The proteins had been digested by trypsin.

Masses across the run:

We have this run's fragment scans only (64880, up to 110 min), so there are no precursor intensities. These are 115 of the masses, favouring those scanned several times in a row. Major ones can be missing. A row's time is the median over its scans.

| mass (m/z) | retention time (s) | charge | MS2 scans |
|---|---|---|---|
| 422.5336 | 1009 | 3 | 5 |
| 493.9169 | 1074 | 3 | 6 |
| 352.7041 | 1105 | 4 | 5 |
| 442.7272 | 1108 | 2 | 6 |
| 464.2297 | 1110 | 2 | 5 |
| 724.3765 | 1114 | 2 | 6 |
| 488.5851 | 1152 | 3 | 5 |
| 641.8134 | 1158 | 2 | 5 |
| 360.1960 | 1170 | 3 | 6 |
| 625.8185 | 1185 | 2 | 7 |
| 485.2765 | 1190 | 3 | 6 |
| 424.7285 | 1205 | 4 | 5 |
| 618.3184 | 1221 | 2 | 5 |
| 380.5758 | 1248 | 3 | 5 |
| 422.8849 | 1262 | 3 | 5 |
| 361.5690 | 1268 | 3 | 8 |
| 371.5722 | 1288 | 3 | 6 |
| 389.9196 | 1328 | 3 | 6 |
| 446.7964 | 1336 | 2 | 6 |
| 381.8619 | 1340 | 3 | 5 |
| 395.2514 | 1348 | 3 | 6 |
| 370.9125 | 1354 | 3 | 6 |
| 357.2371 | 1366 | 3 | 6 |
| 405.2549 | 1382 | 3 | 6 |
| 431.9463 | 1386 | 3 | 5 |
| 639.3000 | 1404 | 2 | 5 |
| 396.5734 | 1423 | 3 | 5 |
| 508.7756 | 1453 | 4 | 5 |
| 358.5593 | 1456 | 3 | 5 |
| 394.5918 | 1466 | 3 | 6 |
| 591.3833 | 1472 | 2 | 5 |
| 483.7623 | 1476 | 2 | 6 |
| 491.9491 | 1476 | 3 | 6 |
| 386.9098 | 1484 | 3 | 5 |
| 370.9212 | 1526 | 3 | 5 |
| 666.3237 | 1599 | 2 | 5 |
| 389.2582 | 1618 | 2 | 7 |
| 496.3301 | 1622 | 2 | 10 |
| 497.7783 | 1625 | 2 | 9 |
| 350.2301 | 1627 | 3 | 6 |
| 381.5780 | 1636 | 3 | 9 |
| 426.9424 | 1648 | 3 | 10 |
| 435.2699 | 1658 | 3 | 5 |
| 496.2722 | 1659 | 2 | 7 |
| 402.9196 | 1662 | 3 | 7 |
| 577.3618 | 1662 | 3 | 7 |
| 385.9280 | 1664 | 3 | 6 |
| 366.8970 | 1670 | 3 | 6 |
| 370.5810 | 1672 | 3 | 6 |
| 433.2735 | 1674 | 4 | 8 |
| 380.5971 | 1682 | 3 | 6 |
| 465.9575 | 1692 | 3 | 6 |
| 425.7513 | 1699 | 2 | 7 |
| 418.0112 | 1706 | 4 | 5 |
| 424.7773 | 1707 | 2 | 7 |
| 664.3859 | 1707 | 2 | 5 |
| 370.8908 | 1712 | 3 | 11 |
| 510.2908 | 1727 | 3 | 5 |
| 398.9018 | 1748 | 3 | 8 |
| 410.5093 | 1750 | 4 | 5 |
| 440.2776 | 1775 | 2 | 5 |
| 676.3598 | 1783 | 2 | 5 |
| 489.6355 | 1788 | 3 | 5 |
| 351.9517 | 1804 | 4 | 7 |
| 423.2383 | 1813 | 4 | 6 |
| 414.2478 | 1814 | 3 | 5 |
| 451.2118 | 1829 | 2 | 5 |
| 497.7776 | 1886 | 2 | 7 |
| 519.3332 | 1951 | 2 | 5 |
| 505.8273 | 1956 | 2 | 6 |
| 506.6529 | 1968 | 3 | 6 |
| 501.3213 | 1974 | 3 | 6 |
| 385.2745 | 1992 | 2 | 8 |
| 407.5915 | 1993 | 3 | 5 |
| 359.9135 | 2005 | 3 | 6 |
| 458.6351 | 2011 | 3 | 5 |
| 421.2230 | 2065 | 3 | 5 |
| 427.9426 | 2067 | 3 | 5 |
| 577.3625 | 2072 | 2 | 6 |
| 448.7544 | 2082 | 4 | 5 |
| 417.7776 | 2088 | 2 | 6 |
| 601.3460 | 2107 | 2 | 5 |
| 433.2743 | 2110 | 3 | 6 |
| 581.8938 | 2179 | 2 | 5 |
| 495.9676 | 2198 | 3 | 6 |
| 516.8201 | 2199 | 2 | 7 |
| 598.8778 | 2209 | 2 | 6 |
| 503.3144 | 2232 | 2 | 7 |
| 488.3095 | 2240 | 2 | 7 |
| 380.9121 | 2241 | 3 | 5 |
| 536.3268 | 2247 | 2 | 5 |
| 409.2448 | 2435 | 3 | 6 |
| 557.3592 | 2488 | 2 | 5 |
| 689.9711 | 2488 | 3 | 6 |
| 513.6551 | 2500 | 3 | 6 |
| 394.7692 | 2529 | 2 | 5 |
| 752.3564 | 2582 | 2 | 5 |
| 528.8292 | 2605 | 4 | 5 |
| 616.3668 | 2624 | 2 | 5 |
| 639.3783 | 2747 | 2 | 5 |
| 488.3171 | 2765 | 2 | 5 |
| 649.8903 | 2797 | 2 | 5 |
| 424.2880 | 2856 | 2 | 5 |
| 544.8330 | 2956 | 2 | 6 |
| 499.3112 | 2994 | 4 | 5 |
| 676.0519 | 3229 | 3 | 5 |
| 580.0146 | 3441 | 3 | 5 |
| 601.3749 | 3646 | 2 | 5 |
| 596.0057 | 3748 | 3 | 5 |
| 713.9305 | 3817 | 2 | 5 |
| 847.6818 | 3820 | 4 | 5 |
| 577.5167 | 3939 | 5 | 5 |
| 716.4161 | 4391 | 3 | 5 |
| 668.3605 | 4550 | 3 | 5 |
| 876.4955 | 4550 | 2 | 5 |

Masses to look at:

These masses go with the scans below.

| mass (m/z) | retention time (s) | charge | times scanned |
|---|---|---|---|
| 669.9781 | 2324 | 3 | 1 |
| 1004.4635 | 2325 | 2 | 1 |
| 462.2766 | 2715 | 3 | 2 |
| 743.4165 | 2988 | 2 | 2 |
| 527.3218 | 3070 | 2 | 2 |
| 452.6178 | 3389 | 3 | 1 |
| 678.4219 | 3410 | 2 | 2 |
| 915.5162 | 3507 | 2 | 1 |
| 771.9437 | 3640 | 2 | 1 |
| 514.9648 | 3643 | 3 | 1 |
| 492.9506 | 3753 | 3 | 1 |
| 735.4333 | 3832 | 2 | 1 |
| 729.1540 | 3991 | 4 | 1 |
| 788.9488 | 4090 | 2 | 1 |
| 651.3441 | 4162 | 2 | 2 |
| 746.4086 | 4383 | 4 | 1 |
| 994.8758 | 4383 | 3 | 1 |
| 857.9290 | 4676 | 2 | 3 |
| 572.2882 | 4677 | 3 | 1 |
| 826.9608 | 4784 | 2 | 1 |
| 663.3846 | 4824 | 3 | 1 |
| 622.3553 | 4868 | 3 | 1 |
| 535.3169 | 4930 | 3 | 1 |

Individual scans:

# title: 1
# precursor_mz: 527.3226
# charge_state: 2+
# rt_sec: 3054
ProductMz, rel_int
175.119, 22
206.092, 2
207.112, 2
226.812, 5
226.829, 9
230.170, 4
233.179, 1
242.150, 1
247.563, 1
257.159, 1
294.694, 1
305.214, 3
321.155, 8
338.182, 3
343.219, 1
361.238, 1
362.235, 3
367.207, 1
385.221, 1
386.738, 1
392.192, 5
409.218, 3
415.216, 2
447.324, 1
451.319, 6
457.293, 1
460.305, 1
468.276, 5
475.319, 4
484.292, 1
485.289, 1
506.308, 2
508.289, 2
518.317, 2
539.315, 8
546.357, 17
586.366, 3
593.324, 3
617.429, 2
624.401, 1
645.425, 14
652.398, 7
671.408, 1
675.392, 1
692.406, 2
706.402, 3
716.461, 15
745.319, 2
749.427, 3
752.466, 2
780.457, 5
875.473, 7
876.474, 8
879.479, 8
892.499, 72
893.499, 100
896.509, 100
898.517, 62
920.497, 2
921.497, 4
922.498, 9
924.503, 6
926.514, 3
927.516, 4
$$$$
Ranked matches:
1) (tmtpro)-GLAVAYR: 99%
Annotation: 175.119 y1, 305.214 cleaved tag, 321.155 y2-17, 338.182 y2, 362.235 b1, 392.192 y3-17, 409.218 y3, 447.324 a2, 475.319 b2, 508.289 y4, 518.317 p-18^2, 546.357 b3, 617.429 a4, 645.425 b4, 692.406 y6, 716.461 b5

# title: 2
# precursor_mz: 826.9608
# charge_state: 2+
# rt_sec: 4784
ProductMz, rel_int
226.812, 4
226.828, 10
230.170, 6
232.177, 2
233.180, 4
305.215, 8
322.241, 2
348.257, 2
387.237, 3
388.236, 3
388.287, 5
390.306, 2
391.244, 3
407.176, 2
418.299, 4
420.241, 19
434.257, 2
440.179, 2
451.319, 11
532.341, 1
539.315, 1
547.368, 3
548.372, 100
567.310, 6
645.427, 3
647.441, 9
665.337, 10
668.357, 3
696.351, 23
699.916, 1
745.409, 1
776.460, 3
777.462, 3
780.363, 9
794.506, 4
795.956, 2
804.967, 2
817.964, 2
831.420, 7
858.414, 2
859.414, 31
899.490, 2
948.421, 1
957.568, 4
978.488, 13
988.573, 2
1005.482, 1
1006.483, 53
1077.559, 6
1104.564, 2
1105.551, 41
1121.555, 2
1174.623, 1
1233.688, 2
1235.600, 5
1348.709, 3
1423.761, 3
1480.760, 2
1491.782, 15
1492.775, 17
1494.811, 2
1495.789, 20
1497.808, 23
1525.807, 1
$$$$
Ranked matches:
1) (tmtpro)-DFEYFVPK(tmtpro): 99%
Annotation: 305.215 cleaved tag, 420.241 b1, 440.179 int(FEY), 451.319 y1, 539.315 a2, 548.372 y2, 567.310 b2, 647.441 y3, 668.357 a3, 696.351 b3, 794.506 y4, 817.964 p-18^2, 831.420 a4, 859.414 b4, 957.568 y5, 978.488 a5, 1006.483 b5, 1077.559 a6, 1105.551 b6, 1233.688 y7
Probable second peptide in the scan: (tmtpro)-INLLDDNQFTR, 2+, precursor 826.95. Ions: 532.341 b2, 645.427 b3, 665.337 y5, 780.363 y6, 1121.555 y9, 1235.600 y10

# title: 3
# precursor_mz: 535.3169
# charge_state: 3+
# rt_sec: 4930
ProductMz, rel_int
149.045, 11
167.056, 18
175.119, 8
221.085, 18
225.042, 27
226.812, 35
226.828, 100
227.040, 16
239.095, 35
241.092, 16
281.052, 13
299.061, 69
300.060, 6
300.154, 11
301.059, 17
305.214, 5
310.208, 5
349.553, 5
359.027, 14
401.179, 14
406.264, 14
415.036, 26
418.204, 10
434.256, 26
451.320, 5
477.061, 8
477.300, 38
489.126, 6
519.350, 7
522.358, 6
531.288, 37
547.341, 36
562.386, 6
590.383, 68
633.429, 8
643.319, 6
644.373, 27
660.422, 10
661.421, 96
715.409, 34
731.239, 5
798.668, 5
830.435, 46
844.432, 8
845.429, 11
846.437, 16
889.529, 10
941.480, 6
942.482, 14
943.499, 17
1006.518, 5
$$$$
Ranked matches:
1) (tmtpro)-TALAIDAIINQ(deam)R: 90%
2) (tmtpro)-TALAIDAIIN(deam)QR: 10%
Annotation, taking the likeliest candidate: 175.119 y1, 300.154 int(AID), 305.214 cleaved tag, 401.179 y3-17, 406.264 b1, 418.204 y3, 477.300 b2, 531.288 y4, 562.386 a3, 590.383 b3, 633.429 a4, 644.373 y5, 661.421 b4, 715.409 y6, 830.435 y7, 889.529 b6

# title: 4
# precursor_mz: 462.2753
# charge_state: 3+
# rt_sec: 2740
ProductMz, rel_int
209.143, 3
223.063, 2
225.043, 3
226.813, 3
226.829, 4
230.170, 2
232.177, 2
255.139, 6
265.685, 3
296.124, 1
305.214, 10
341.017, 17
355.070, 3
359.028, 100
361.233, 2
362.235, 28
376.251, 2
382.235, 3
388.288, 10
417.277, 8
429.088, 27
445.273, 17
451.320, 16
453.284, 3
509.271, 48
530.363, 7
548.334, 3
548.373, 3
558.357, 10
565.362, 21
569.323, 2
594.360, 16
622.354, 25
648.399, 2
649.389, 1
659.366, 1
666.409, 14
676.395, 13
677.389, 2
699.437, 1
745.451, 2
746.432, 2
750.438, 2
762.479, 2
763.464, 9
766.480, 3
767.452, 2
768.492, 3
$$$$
Ranked matches:
1) (tmtpro)-GM(ox)LPTNK(tmtpro): 99%
Annotation: 305.214 cleaved tag, 362.235 b1, 382.235 y4^2, 445.273 b2-64, 451.320 y1, 509.271 b2, 548.334 y2-17, 558.357 b3-64, 565.362 y2, 594.360 a3, 622.354 b3, 648.399 y3-18, 649.389 y3-17, 666.409 y3, 745.451 y4-18, 746.432 y4-17, 763.464 y4

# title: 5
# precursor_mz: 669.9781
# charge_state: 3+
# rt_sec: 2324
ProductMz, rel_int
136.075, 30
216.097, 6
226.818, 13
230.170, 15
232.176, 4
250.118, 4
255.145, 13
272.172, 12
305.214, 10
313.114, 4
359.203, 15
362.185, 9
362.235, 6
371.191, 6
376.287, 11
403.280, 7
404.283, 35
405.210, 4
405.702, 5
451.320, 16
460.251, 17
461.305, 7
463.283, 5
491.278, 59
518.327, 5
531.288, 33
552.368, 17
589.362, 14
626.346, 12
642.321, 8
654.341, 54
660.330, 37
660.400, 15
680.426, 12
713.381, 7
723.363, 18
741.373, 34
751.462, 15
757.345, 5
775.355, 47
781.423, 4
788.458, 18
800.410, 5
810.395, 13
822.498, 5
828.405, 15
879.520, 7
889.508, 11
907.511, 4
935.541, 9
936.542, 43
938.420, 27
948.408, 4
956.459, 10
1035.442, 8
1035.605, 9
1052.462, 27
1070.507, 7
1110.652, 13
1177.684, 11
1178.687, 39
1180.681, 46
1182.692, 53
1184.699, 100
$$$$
Ranked matches:
1) (tmtpro)-GEYSSQNYDEATSPR: 99%
Annotation: 136.075 imm. Y, 216.097 int(SQ), 255.145 y2-17, 272.172 y2, 305.214 cleaved tag, 359.203 y3, 362.235 b1, 460.251 y4, 463.283 a2, 491.278 b2, 531.288 y5, 626.346 a3, 642.321 y6-18, 654.341 b3, 660.330 y6, 713.381 a4, 723.363 b4-18, 741.373 b4, 757.345 y7-18, 775.355 y7, 800.410 a5, 810.395 b5-18, 828.405 b5, 938.420 y8, 956.459 b6, 1035.442 y9-17, 1052.462 y9, 1070.507 b7
Probable second peptide in the scan: (tmtpro)-VGGAAQTK(tmtpro), 2+, precursor 670.41. Ions: 451.320 y1, 461.305 b2, 518.327 b3, 552.368 y2, 589.362 b4, 660.400 b5, 680.426 y3, 751.462 y4, 788.458 b6, 822.498 y5, 879.520 y6, 889.508 b7, 936.542 y7

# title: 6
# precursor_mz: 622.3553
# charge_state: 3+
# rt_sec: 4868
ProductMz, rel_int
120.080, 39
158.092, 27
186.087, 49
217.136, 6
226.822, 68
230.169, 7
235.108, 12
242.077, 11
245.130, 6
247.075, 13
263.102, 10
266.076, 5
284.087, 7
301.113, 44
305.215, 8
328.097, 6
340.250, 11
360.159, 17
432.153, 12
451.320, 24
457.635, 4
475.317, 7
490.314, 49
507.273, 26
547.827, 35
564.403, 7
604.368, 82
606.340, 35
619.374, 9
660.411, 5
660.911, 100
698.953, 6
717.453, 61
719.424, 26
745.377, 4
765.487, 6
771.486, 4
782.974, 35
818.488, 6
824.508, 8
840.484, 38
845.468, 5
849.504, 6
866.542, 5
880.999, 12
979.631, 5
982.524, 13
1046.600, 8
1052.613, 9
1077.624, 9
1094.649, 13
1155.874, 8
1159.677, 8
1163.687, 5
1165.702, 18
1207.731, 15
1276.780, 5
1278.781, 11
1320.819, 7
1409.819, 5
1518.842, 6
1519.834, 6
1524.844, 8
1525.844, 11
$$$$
Ranked matches:
1) NADMLLLDLTTGK(tmtpro)R: 99%
Annotation: 158.092 a2, 186.087 b2, 217.136 int(ML-28), 245.130 int(ML), 247.075 int(DM), 284.087 b3-17, 301.113 b3, 305.215 cleaved tag, 360.159 int(DML), 432.153 b4, 490.314 y6^2, 547.827 y7^2, 604.368 y8^2, 660.911 y9^2, 717.453 y10^2, 765.487 y4, 782.974 y11^2, 840.484 y12^2, 849.504 y5-17, 866.542 y5, 1077.624 y7-17, 1094.649 y7, 1207.731 y8, 1320.819 y9

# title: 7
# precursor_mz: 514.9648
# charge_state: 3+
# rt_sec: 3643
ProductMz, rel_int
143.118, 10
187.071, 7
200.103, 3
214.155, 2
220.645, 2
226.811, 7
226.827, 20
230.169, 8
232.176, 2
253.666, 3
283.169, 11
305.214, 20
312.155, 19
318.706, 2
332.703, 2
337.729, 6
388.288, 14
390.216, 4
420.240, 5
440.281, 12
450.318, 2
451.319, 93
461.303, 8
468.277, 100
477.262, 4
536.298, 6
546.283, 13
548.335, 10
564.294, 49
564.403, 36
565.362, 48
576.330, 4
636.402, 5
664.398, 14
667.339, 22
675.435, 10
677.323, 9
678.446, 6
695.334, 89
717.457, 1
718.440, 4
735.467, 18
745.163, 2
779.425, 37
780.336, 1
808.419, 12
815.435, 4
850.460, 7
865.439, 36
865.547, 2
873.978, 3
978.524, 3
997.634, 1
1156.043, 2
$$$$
Ranked matches:
1) (tmtpro)-DGSMIGLNK(tmtpro): 99%
Annotation: 305.214 cleaved tag, 420.240 b1, 451.319 y1, 477.262 b2, 536.298 a3, 546.283 b3-18, 548.335 y2-17, 564.294 b3, 565.362 y2, 667.339 a4, 677.323 b4-18, 678.446 y3, 695.334 b4, 717.457 y4-18, 718.440 y4-17, 735.467 y4, 808.419 b5, 865.439 b6, 978.524 b7

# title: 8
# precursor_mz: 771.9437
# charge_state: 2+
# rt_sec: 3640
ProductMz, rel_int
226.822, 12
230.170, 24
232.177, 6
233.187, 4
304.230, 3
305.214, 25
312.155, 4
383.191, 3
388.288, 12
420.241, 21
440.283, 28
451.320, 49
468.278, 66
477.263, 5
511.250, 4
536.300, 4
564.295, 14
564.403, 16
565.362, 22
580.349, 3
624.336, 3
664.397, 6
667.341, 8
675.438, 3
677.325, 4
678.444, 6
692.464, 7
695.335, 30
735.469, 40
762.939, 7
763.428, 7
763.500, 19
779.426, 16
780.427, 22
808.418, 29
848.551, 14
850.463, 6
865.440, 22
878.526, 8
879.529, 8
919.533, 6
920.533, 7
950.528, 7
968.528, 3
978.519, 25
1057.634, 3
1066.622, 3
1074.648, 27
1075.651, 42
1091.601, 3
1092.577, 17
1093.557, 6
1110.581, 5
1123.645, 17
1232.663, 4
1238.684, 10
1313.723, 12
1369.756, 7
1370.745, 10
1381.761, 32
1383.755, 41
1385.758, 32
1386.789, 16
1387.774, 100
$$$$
The same neutral mass as scan 7, in a different charge state and at about the same time. Recurring here: scan 7's b4, b5, b6, b7, y1, y2, y3 and y4.
Ranked matches:
1) (tmtpro)-DGSMIGLNK(tmtpro): 99%
Annotation: 305.214 cleaved tag, 420.241 b1, 451.320 y1, 477.263 b2, 536.300 a3, 564.295 b3, 565.362 y2, 667.341 a4, 677.325 b4-18, 678.444 y3, 695.335 b4, 735.469 y4, 762.939 p-18^2, 763.428 p-17^2, 780.427 a5, 808.418 b5, 848.551 y5, 865.440 b6, 950.528 a7, 978.519 b7, 1066.622 y7, 1092.577 b8, 1123.645 y8

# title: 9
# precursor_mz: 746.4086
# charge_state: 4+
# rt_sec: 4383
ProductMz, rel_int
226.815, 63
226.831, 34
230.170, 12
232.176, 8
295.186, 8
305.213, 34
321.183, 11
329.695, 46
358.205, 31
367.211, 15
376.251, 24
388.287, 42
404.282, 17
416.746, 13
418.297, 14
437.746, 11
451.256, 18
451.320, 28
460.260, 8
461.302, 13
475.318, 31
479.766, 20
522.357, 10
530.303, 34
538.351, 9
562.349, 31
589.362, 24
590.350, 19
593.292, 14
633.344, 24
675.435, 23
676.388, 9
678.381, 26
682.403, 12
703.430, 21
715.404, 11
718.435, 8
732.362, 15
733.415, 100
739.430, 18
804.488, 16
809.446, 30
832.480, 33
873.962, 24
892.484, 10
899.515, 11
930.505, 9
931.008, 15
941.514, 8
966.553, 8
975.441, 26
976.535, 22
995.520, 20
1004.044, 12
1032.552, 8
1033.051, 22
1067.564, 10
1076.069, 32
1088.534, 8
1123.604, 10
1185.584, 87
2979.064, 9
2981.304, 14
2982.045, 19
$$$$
Ranked matches:
1) (tmtpro)-AVNSGVSGFLEK(tmtpro)PINESDLQNR: 99%
Annotation: 305.213 cleaved tag, 376.251 b1, 475.318 b2, 530.303 y4, 562.349 int(EK(tmtpro)), 589.362 b3, 593.292 y10^2, 675.435 int(LEK(tmtpro)), 676.388 b4, 715.404 b5-18, 732.362 y6, 733.415 b5, 804.488 a6, 809.446 y11^2, 832.480 b6, 873.962 y12^2, 899.515 b12^2, 930.505 y13^2, 931.008 y13^2 M+1, 975.441 y8, 976.535 b8, 995.520 y14-17^2, 1004.044 y14^2, 1032.552 y15^2, 1067.564 y16-17^2, 1076.069 y16^2, 1088.534 y9, 1123.604 b9, 1185.584 y10

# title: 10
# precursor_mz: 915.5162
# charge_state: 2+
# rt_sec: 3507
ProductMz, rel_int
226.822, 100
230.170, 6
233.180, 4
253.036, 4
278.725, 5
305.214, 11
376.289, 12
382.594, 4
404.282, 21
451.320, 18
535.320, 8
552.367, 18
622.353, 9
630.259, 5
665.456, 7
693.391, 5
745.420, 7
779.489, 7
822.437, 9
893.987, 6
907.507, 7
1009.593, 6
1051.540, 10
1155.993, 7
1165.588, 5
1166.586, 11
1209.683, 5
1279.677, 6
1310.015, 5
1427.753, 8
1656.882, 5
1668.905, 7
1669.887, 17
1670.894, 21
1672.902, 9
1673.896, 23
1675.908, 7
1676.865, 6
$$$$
Ranked matches:
1) (tmtpro)-VMSAETQNLTK(tmtpro): 99%
Annotation: 305.214 cleaved tag, 376.289 a1, 404.282 b1, 451.320 y1, 535.320 b2, 552.367 y2, 622.353 b3, 665.456 y3, 693.391 b4, 779.489 y4, 822.437 b5, 1051.540 b7, 1165.588 b8

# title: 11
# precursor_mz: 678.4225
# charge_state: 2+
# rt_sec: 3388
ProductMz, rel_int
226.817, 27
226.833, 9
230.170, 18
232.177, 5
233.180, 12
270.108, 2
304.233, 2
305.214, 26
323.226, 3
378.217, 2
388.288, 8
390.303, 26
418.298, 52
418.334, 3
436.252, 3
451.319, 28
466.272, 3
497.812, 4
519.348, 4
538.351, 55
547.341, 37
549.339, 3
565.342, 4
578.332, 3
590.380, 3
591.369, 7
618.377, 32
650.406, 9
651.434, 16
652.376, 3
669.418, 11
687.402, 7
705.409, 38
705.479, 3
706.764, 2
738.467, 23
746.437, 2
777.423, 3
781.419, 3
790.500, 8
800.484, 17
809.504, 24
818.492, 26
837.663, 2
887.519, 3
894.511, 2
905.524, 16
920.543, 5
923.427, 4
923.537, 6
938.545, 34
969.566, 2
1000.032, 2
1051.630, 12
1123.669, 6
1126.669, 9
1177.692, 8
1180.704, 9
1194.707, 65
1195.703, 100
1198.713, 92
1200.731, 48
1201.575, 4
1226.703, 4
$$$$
Ranked matches:
1) (tmtpro)-IEASISK(tmtpro): 99%
Annotation: 305.214 cleaved tag, 390.303 a1, 418.298 b1, 451.319 y1, 519.348 a2, 538.351 y2, 547.341 b2, 590.380 a3, 618.377 b3, 651.434 y3, 669.418 p-18^2, 687.402 b4-18, 705.409 b4, 738.467 y4, 790.500 a5, 800.484 b5-18, 809.504 y5, 818.492 b5, 887.519 b6-18, 905.524 b6, 920.543 y6-18, 938.545 y6

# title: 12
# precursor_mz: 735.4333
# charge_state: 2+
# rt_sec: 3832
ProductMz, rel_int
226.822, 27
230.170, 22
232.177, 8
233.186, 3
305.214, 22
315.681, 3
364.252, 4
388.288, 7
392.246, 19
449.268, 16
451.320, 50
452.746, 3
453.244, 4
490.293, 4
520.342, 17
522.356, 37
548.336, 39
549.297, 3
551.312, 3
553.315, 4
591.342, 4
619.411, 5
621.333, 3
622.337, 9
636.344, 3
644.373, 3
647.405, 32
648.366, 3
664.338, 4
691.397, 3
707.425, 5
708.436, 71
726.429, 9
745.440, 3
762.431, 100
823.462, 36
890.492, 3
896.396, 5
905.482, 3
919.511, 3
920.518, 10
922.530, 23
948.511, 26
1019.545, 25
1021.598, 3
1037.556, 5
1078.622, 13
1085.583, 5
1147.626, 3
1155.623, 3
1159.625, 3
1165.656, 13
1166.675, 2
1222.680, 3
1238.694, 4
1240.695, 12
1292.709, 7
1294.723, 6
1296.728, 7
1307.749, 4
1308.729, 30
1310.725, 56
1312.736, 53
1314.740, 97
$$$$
Ranked matches:
1) (tmtpro)-SGVVDWAK(tmtpro): 99%
Annotation: 305.214 cleaved tag, 364.252 a1, 392.246 b1, 449.268 b2, 451.320 y1, 520.342 a3, 522.356 y2, 548.336 b3, 619.411 a4, 647.405 b4, 708.436 y3, 726.429 p-18^2, 762.431 b5, 823.462 y4, 920.518 a6, 922.530 y5, 948.511 b6, 1019.545 b7, 1021.598 y6, 1078.622 y7

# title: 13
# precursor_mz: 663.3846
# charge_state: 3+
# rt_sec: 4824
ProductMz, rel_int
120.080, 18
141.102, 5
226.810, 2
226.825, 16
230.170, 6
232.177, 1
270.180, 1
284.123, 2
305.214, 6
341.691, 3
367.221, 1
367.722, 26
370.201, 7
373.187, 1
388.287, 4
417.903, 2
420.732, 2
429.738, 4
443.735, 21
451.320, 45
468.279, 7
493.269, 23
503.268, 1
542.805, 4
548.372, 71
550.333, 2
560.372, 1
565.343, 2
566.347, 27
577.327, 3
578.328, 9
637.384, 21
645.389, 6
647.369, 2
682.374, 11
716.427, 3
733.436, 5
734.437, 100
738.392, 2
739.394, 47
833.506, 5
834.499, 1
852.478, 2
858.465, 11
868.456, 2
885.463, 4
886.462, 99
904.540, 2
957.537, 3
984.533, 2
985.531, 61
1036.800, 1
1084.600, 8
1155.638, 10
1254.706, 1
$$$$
Ranked matches:
1) (tmtpro)-YVDGFVVAVPADK(tmtpro): 99%
Annotation: 120.080 imm. F, 270.180 int(VVA), 284.123 int(PAD), 305.214 cleaved tag, 367.722 y4^2, 451.320 y1, 468.279 b1, 566.347 y2, 637.384 y3, 682.374 b3, 716.427 y4-18, 734.437 y4, 739.394 b4, 833.506 y5, 858.465 a5, 868.456 b5-18, 886.462 b5, 904.540 y6, 957.537 a6, 985.531 b6, 1084.600 b7, 1155.638 b8, 1254.706 b9

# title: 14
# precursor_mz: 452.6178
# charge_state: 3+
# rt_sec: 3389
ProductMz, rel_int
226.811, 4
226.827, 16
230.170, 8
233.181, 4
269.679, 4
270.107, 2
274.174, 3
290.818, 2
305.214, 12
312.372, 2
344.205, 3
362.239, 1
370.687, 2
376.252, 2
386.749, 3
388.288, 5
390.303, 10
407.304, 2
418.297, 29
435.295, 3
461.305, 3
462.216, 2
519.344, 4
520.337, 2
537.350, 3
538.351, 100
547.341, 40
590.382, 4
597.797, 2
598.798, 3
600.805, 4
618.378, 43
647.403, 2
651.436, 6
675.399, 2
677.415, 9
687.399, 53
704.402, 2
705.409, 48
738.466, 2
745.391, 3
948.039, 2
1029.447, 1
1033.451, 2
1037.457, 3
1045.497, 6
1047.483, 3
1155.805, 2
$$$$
Same neutral mass as scan 11, in a different charge state and at about the same time. The peaks in common include that scan's b1, b2, b3, b4, y2, y3 and y4.
Ranked matches:
1) (tmtpro)-IEASISK(tmtpro): 90%
Annotation: 269.679 y2^2, 305.214 cleaved tag, 390.303 a1, 418.297 b1, 519.344 a2, 520.337 y2-18, 538.351 y2, 547.341 b2, 590.382 a3, 618.378 b3, 651.436 y3, 677.415 a4, 687.399 b4-18, 705.409 b4, 738.466 y4

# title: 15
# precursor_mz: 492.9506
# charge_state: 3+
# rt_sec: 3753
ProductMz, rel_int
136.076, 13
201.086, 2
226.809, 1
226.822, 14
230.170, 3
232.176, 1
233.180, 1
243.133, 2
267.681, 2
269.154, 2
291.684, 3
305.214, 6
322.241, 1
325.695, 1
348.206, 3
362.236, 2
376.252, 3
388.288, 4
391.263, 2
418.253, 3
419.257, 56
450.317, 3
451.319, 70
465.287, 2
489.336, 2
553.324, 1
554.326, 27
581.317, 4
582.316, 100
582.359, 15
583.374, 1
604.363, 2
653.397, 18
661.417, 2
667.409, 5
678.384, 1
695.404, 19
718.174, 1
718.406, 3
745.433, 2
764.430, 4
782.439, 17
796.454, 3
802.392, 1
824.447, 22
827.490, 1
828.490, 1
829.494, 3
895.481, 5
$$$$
Ranked matches:
1) (tmtpro)-NYIEAMK(tmtpro): 99%
Annotation: 136.076 imm. Y, 201.086 int(EA), 243.133 int(IE), 291.684 y2^2, 305.214 cleaved tag, 391.263 a1, 419.257 b1, 451.319 y1, 554.326 a2, 582.316 b2, 582.359 y2, 653.397 y3, 667.409 a3, 678.384 b3-17, 695.404 b3, 764.430 y4-18, 782.439 y4, 796.454 a4, 824.447 b4, 895.481 b5

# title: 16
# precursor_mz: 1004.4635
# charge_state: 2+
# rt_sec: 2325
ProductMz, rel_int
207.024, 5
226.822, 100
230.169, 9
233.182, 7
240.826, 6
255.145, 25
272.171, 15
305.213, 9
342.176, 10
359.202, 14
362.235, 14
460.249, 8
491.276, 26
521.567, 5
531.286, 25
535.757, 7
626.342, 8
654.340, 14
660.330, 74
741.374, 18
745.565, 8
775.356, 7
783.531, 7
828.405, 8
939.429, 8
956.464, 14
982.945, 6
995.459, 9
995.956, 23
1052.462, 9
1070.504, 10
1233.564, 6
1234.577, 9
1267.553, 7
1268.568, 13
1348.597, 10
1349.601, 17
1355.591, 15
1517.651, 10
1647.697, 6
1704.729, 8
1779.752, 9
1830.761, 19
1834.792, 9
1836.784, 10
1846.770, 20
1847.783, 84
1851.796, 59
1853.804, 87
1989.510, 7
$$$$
Same neutral mass as scan 5, at another charge and at about the same time. Shared peaks include scan 5's b7, y2, y3, y4, y5, y6, y7 and y9.
Ranked matches:
1) (tmtpro)-GEYSSQNYDEATSPR: 99%
Annotation: 255.145 y2-17, 272.171 y2, 305.213 cleaved tag, 342.176 y3-17, 359.202 y3, 362.235 b1, 460.249 y4, 491.276 b2, 531.286 y5, 626.342 a3, 654.340 b3, 660.330 y6, 741.374 b4, 775.356 y7, 828.405 b5, 939.429 b6-17, 956.464 b6, 995.459 p-18^2, 995.956 p-17^2, 1052.462 y9, 1070.504 b7, 1233.564 b8, 1267.553 y11, 1348.597 b9, 1517.651 y13

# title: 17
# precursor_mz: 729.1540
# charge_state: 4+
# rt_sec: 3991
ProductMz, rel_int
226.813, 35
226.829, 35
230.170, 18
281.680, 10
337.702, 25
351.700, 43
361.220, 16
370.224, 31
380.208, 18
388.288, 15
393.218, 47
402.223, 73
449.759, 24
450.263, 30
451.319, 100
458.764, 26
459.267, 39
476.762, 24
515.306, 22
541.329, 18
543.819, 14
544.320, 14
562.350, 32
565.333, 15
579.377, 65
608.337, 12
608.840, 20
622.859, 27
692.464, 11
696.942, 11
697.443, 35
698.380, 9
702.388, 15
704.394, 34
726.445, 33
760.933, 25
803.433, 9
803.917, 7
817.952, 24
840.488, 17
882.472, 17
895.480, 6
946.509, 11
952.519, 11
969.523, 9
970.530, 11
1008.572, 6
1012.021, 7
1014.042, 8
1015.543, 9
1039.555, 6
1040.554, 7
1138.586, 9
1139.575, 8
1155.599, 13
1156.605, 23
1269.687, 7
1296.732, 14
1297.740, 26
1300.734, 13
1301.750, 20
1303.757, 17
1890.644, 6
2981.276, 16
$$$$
Ranked matches:
1) (tmtpro)-SQK(tmtpro)EYYLNEQMQAIQK(tmtpro): 99%
Annotation: 281.680 y2-17^2, 451.319 y1, 541.329 b4^2, 562.350 y2-17, 579.377 y2, 622.859 b5^2, 692.464 y3, 704.394 b6^2, 760.933 b7^2, 817.952 b8^2, 882.472 b9^2, 946.509 b10^2, 1012.021 b11^2
Probable second peptide in the scan: (tmtpro)-M(ox)IHTLLGEENFQK(tmtpro), 3+, precursor 728.74. Ions: 565.333 b2, 702.388 b3, 726.445 y3, 840.488 y4, 1155.599 y7

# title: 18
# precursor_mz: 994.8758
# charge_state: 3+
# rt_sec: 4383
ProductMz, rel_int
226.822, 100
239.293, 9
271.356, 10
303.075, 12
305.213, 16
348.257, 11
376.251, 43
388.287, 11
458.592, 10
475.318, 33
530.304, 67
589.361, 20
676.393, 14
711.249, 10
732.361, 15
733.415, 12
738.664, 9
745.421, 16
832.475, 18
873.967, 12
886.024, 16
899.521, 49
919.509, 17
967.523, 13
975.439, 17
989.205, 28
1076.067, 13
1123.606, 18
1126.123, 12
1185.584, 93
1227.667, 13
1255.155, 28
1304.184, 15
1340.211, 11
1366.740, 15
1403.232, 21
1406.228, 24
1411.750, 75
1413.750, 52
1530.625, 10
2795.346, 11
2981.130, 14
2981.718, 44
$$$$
Same neutral mass as scan 9, in a different charge state and at about the same time. The peaks in common include that scan's b9, b12^2, y4, y6, y8, y10, y12^2 and y16^2.
Ranked matches:
1) (tmtpro)-AVNSGVSGFLEK(tmtpro)PINESDLQNR: 99%
Annotation: 305.213 cleaved tag, 348.257 a1, 376.251 b1, 475.318 b2, 530.304 y4, 589.361 b3, 676.393 b4, 732.361 y6, 733.415 b5, 832.475 b6, 873.967 y12^2, 899.521 b12^2, 919.509 b7, 975.439 y8, 989.205 p-17^3, 1076.067 y16^2, 1123.606 b9, 1126.123 b16^2, 1185.584 y10, 1304.184 y21^2

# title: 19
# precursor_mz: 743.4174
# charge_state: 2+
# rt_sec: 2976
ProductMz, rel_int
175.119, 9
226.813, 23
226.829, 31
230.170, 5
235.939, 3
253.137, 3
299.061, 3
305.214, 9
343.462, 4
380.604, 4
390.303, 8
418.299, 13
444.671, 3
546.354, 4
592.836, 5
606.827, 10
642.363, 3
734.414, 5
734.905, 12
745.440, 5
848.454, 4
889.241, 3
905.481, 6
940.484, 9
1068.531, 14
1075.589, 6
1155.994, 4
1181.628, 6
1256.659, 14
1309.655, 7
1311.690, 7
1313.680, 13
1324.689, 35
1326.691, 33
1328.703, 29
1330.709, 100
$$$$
Ranked matches:
1) (tmtpro)-LQGNMGIGHVR: 99%
Annotation: 175.119 y1, 305.214 cleaved tag, 390.303 a1, 418.299 b1, 546.354 b2, 606.827 b9^2, 734.414 p-18^2, 734.905 p-17^2, 848.454 b5, 905.481 b6, 940.484 y9, 1068.531 y10, 1075.589 b8

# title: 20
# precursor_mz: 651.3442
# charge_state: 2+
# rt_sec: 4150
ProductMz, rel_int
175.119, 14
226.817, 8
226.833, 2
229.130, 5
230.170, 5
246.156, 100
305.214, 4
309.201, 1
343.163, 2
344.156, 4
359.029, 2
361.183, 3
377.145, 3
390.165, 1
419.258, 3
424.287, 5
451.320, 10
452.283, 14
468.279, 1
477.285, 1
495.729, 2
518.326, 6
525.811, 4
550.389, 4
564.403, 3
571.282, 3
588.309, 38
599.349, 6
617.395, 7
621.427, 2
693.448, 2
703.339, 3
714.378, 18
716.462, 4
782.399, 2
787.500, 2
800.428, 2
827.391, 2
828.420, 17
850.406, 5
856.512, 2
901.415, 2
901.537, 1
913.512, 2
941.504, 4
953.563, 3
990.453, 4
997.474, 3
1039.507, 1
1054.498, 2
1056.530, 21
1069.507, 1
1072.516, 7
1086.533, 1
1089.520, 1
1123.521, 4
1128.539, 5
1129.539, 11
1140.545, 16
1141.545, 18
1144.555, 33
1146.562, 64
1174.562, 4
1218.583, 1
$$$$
Ranked matches:
1) (tmtpro)-FFDNIDAR: 99%
Annotation: 175.119 y1, 229.130 y2-17, 246.156 y2, 305.214 cleaved tag, 343.163 y6-18^2, 344.156 y3-17, 361.183 y3, 377.145 int(FDN), 424.287 a1, 452.283 b1, 571.282 y5-17, 588.309 y5, 599.349 b2, 703.339 y6, 714.378 b3, 800.428 a4, 828.420 b4, 850.406 y7, 913.512 a5, 941.504 b5, 1039.507 b6-17, 1056.530 b6
Probable second peptide in the scan: (tmtpro)-NVVVANPPYELK(tmtpro), 3+, precursor 651.06. Ions: 451.320 y1, 518.326 b2, 564.403 y2, 617.395 b3, 693.448 y3, 716.462 b4, 787.500 b5, 856.512 y4, 901.537 b6, 953.563 y5

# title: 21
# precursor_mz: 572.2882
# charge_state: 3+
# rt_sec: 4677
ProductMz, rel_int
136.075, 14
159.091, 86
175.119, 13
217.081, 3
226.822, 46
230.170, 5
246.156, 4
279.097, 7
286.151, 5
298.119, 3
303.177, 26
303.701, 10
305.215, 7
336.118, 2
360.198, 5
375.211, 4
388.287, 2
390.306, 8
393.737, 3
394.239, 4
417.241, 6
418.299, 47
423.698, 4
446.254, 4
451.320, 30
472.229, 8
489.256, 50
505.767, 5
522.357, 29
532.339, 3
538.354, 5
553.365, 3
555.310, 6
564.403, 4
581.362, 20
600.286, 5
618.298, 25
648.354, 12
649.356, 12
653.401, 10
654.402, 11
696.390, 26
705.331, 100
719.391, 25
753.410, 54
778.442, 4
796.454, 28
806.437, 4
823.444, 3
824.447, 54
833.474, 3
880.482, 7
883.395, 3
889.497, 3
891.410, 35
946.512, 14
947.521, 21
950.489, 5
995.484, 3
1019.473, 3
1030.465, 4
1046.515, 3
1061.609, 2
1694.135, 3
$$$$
Ranked matches:
1) (tmtpro)-LYDGAWSEWGAR: 99%
Annotation: 136.075 imm. Y, 159.091 imm. W, 175.119 y1, 217.081 int(SE), 246.156 y2, 279.097 int(YD), 286.151 y3-17, 303.177 y3, 305.215 cleaved tag, 336.118 int(YDG), 390.306 a1, 418.299 b1, 472.229 y4-17, 489.256 y4, 553.365 a2, 581.362 b2, 600.286 y5-18, 618.298 y5, 696.390 b3, 705.331 y6, 753.410 b4, 796.454 a5, 806.437 b5-18, 824.447 b5, 891.410 y7, 1019.473 y9
Probable second peptide in the scan: (tmtpro)-EVDALGGLMAK(tmtpro), 3+, precursor 571.34. Ions: 451.320 y1, 522.357 y2, 648.354 b3, 653.401 y3, 719.391 b4, 889.497 b6, 946.512 b7

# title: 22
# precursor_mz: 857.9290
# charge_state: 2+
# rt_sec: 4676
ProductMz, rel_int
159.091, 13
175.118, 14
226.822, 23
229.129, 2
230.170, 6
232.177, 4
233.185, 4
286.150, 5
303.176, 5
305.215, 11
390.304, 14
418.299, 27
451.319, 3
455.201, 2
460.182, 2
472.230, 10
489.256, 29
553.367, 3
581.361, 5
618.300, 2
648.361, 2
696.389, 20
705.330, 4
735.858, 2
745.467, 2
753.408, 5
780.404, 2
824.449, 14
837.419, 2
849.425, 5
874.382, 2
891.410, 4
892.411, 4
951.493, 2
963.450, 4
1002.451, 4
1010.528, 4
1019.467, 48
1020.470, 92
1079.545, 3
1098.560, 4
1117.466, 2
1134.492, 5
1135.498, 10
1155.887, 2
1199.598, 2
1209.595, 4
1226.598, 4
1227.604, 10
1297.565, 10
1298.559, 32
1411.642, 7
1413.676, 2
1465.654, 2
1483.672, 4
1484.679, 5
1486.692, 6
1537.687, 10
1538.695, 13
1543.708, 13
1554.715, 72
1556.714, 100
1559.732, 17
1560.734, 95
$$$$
Same neutral mass as scan 21, in a different charge state and at about the same time. Recurring here: scan 21's b5, y1, y3, y4, y5, y6, y7 and y9.
Ranked matches:
1) (tmtpro)-LYDGAWSEWGAR: 99%
Annotation: 159.091 imm. W, 175.118 y1, 229.129 y2-17, 286.150 y3-17, 303.176 y3, 305.215 cleaved tag, 390.304 a1, 418.299 b1, 460.182 int(SEWG), 472.230 y4-17, 489.256 y4, 553.367 a2, 581.361 b2, 618.300 y5, 696.389 b3, 705.330 y6, 753.408 b4, 824.449 b5, 874.382 y7-17, 891.410 y7, 1010.528 b6, 1019.467 y9, 1079.545 b7-18, 1117.466 y10-17, 1134.492 y10, 1226.598 b8, 1297.565 y11

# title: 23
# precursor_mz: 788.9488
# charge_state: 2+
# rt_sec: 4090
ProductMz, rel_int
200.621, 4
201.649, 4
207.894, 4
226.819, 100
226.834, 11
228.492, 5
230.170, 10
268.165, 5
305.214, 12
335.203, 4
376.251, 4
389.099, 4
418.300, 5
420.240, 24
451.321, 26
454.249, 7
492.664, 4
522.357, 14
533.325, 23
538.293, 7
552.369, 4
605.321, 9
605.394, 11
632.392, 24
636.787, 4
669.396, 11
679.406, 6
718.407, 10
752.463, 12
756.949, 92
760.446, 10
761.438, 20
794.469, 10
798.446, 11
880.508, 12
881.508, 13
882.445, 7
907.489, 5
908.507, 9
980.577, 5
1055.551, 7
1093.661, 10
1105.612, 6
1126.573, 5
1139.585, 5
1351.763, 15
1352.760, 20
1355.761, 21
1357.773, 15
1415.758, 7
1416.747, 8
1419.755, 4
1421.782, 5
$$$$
Ranked matches:
1) (tmtpro)-DLVEFM(ox)AK(tmtpro): 99%
Annotation: 305.214 cleaved tag, 420.240 b1, 451.321 y1, 522.357 y2, 533.325 b2, 605.394 y3-64, 632.392 b3, 669.396 y3, 752.463 y4-64, 756.949 p-64^2, 761.438 b4, 798.446 y4-18, 880.508 a5, 881.508 y5-64, 908.507 b5, 980.577 y6-64, 1055.551 b6, 1093.661 y7-64, 1126.573 b7

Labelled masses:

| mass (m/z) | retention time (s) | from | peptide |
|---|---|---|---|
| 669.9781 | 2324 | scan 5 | (tmtpro)-GEYSSQNYDEATSPR |
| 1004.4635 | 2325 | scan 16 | (tmtpro)-GEYSSQNYDEATSPR |
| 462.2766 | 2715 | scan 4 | (tmtpro)-GM(ox)LPTNK(tmtpro) |
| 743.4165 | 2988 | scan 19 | (tmtpro)-LQGNMGIGHVR |
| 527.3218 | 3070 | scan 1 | (tmtpro)-GLAVAYR |
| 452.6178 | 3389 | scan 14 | (tmtpro)-IEASISK(tmtpro) |
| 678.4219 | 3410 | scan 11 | (tmtpro)-IEASISK(tmtpro) |
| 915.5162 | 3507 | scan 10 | (tmtpro)-VMSAETQNLTK(tmtpro) |
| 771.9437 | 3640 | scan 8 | (tmtpro)-DGSMIGLNK(tmtpro) |
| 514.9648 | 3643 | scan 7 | (tmtpro)-DGSMIGLNK(tmtpro) |
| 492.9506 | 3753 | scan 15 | (tmtpro)-NYIEAMK(tmtpro) |
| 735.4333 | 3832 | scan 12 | (tmtpro)-SGVVDWAK(tmtpro) |
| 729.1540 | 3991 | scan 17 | (tmtpro)-SQK(tmtpro)EYYLNEQMQAIQK(tmtpro) |
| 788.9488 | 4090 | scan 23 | (tmtpro)-DLVEFM(ox)AK(tmtpro) |
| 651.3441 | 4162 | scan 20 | (tmtpro)-FFDNIDAR |
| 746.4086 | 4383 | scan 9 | (tmtpro)-AVNSGVSGFLEK(tmtpro)PINESDLQNR |
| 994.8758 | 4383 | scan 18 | (tmtpro)-AVNSGVSGFLEK(tmtpro)PINESDLQNR |
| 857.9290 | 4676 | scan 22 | (tmtpro)-LYDGAWSEWGAR |
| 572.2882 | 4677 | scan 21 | (tmtpro)-LYDGAWSEWGAR |
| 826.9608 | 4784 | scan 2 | (tmtpro)-DFEYFVPK(tmtpro) |
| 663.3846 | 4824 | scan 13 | (tmtpro)-YVDGFVVAVPADK(tmtpro) |
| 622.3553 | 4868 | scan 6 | NADMLLLDLTTGK(tmtpro)R |
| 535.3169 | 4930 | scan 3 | (tmtpro)-TALAIDAIINQ(deam)R (site uncertain) |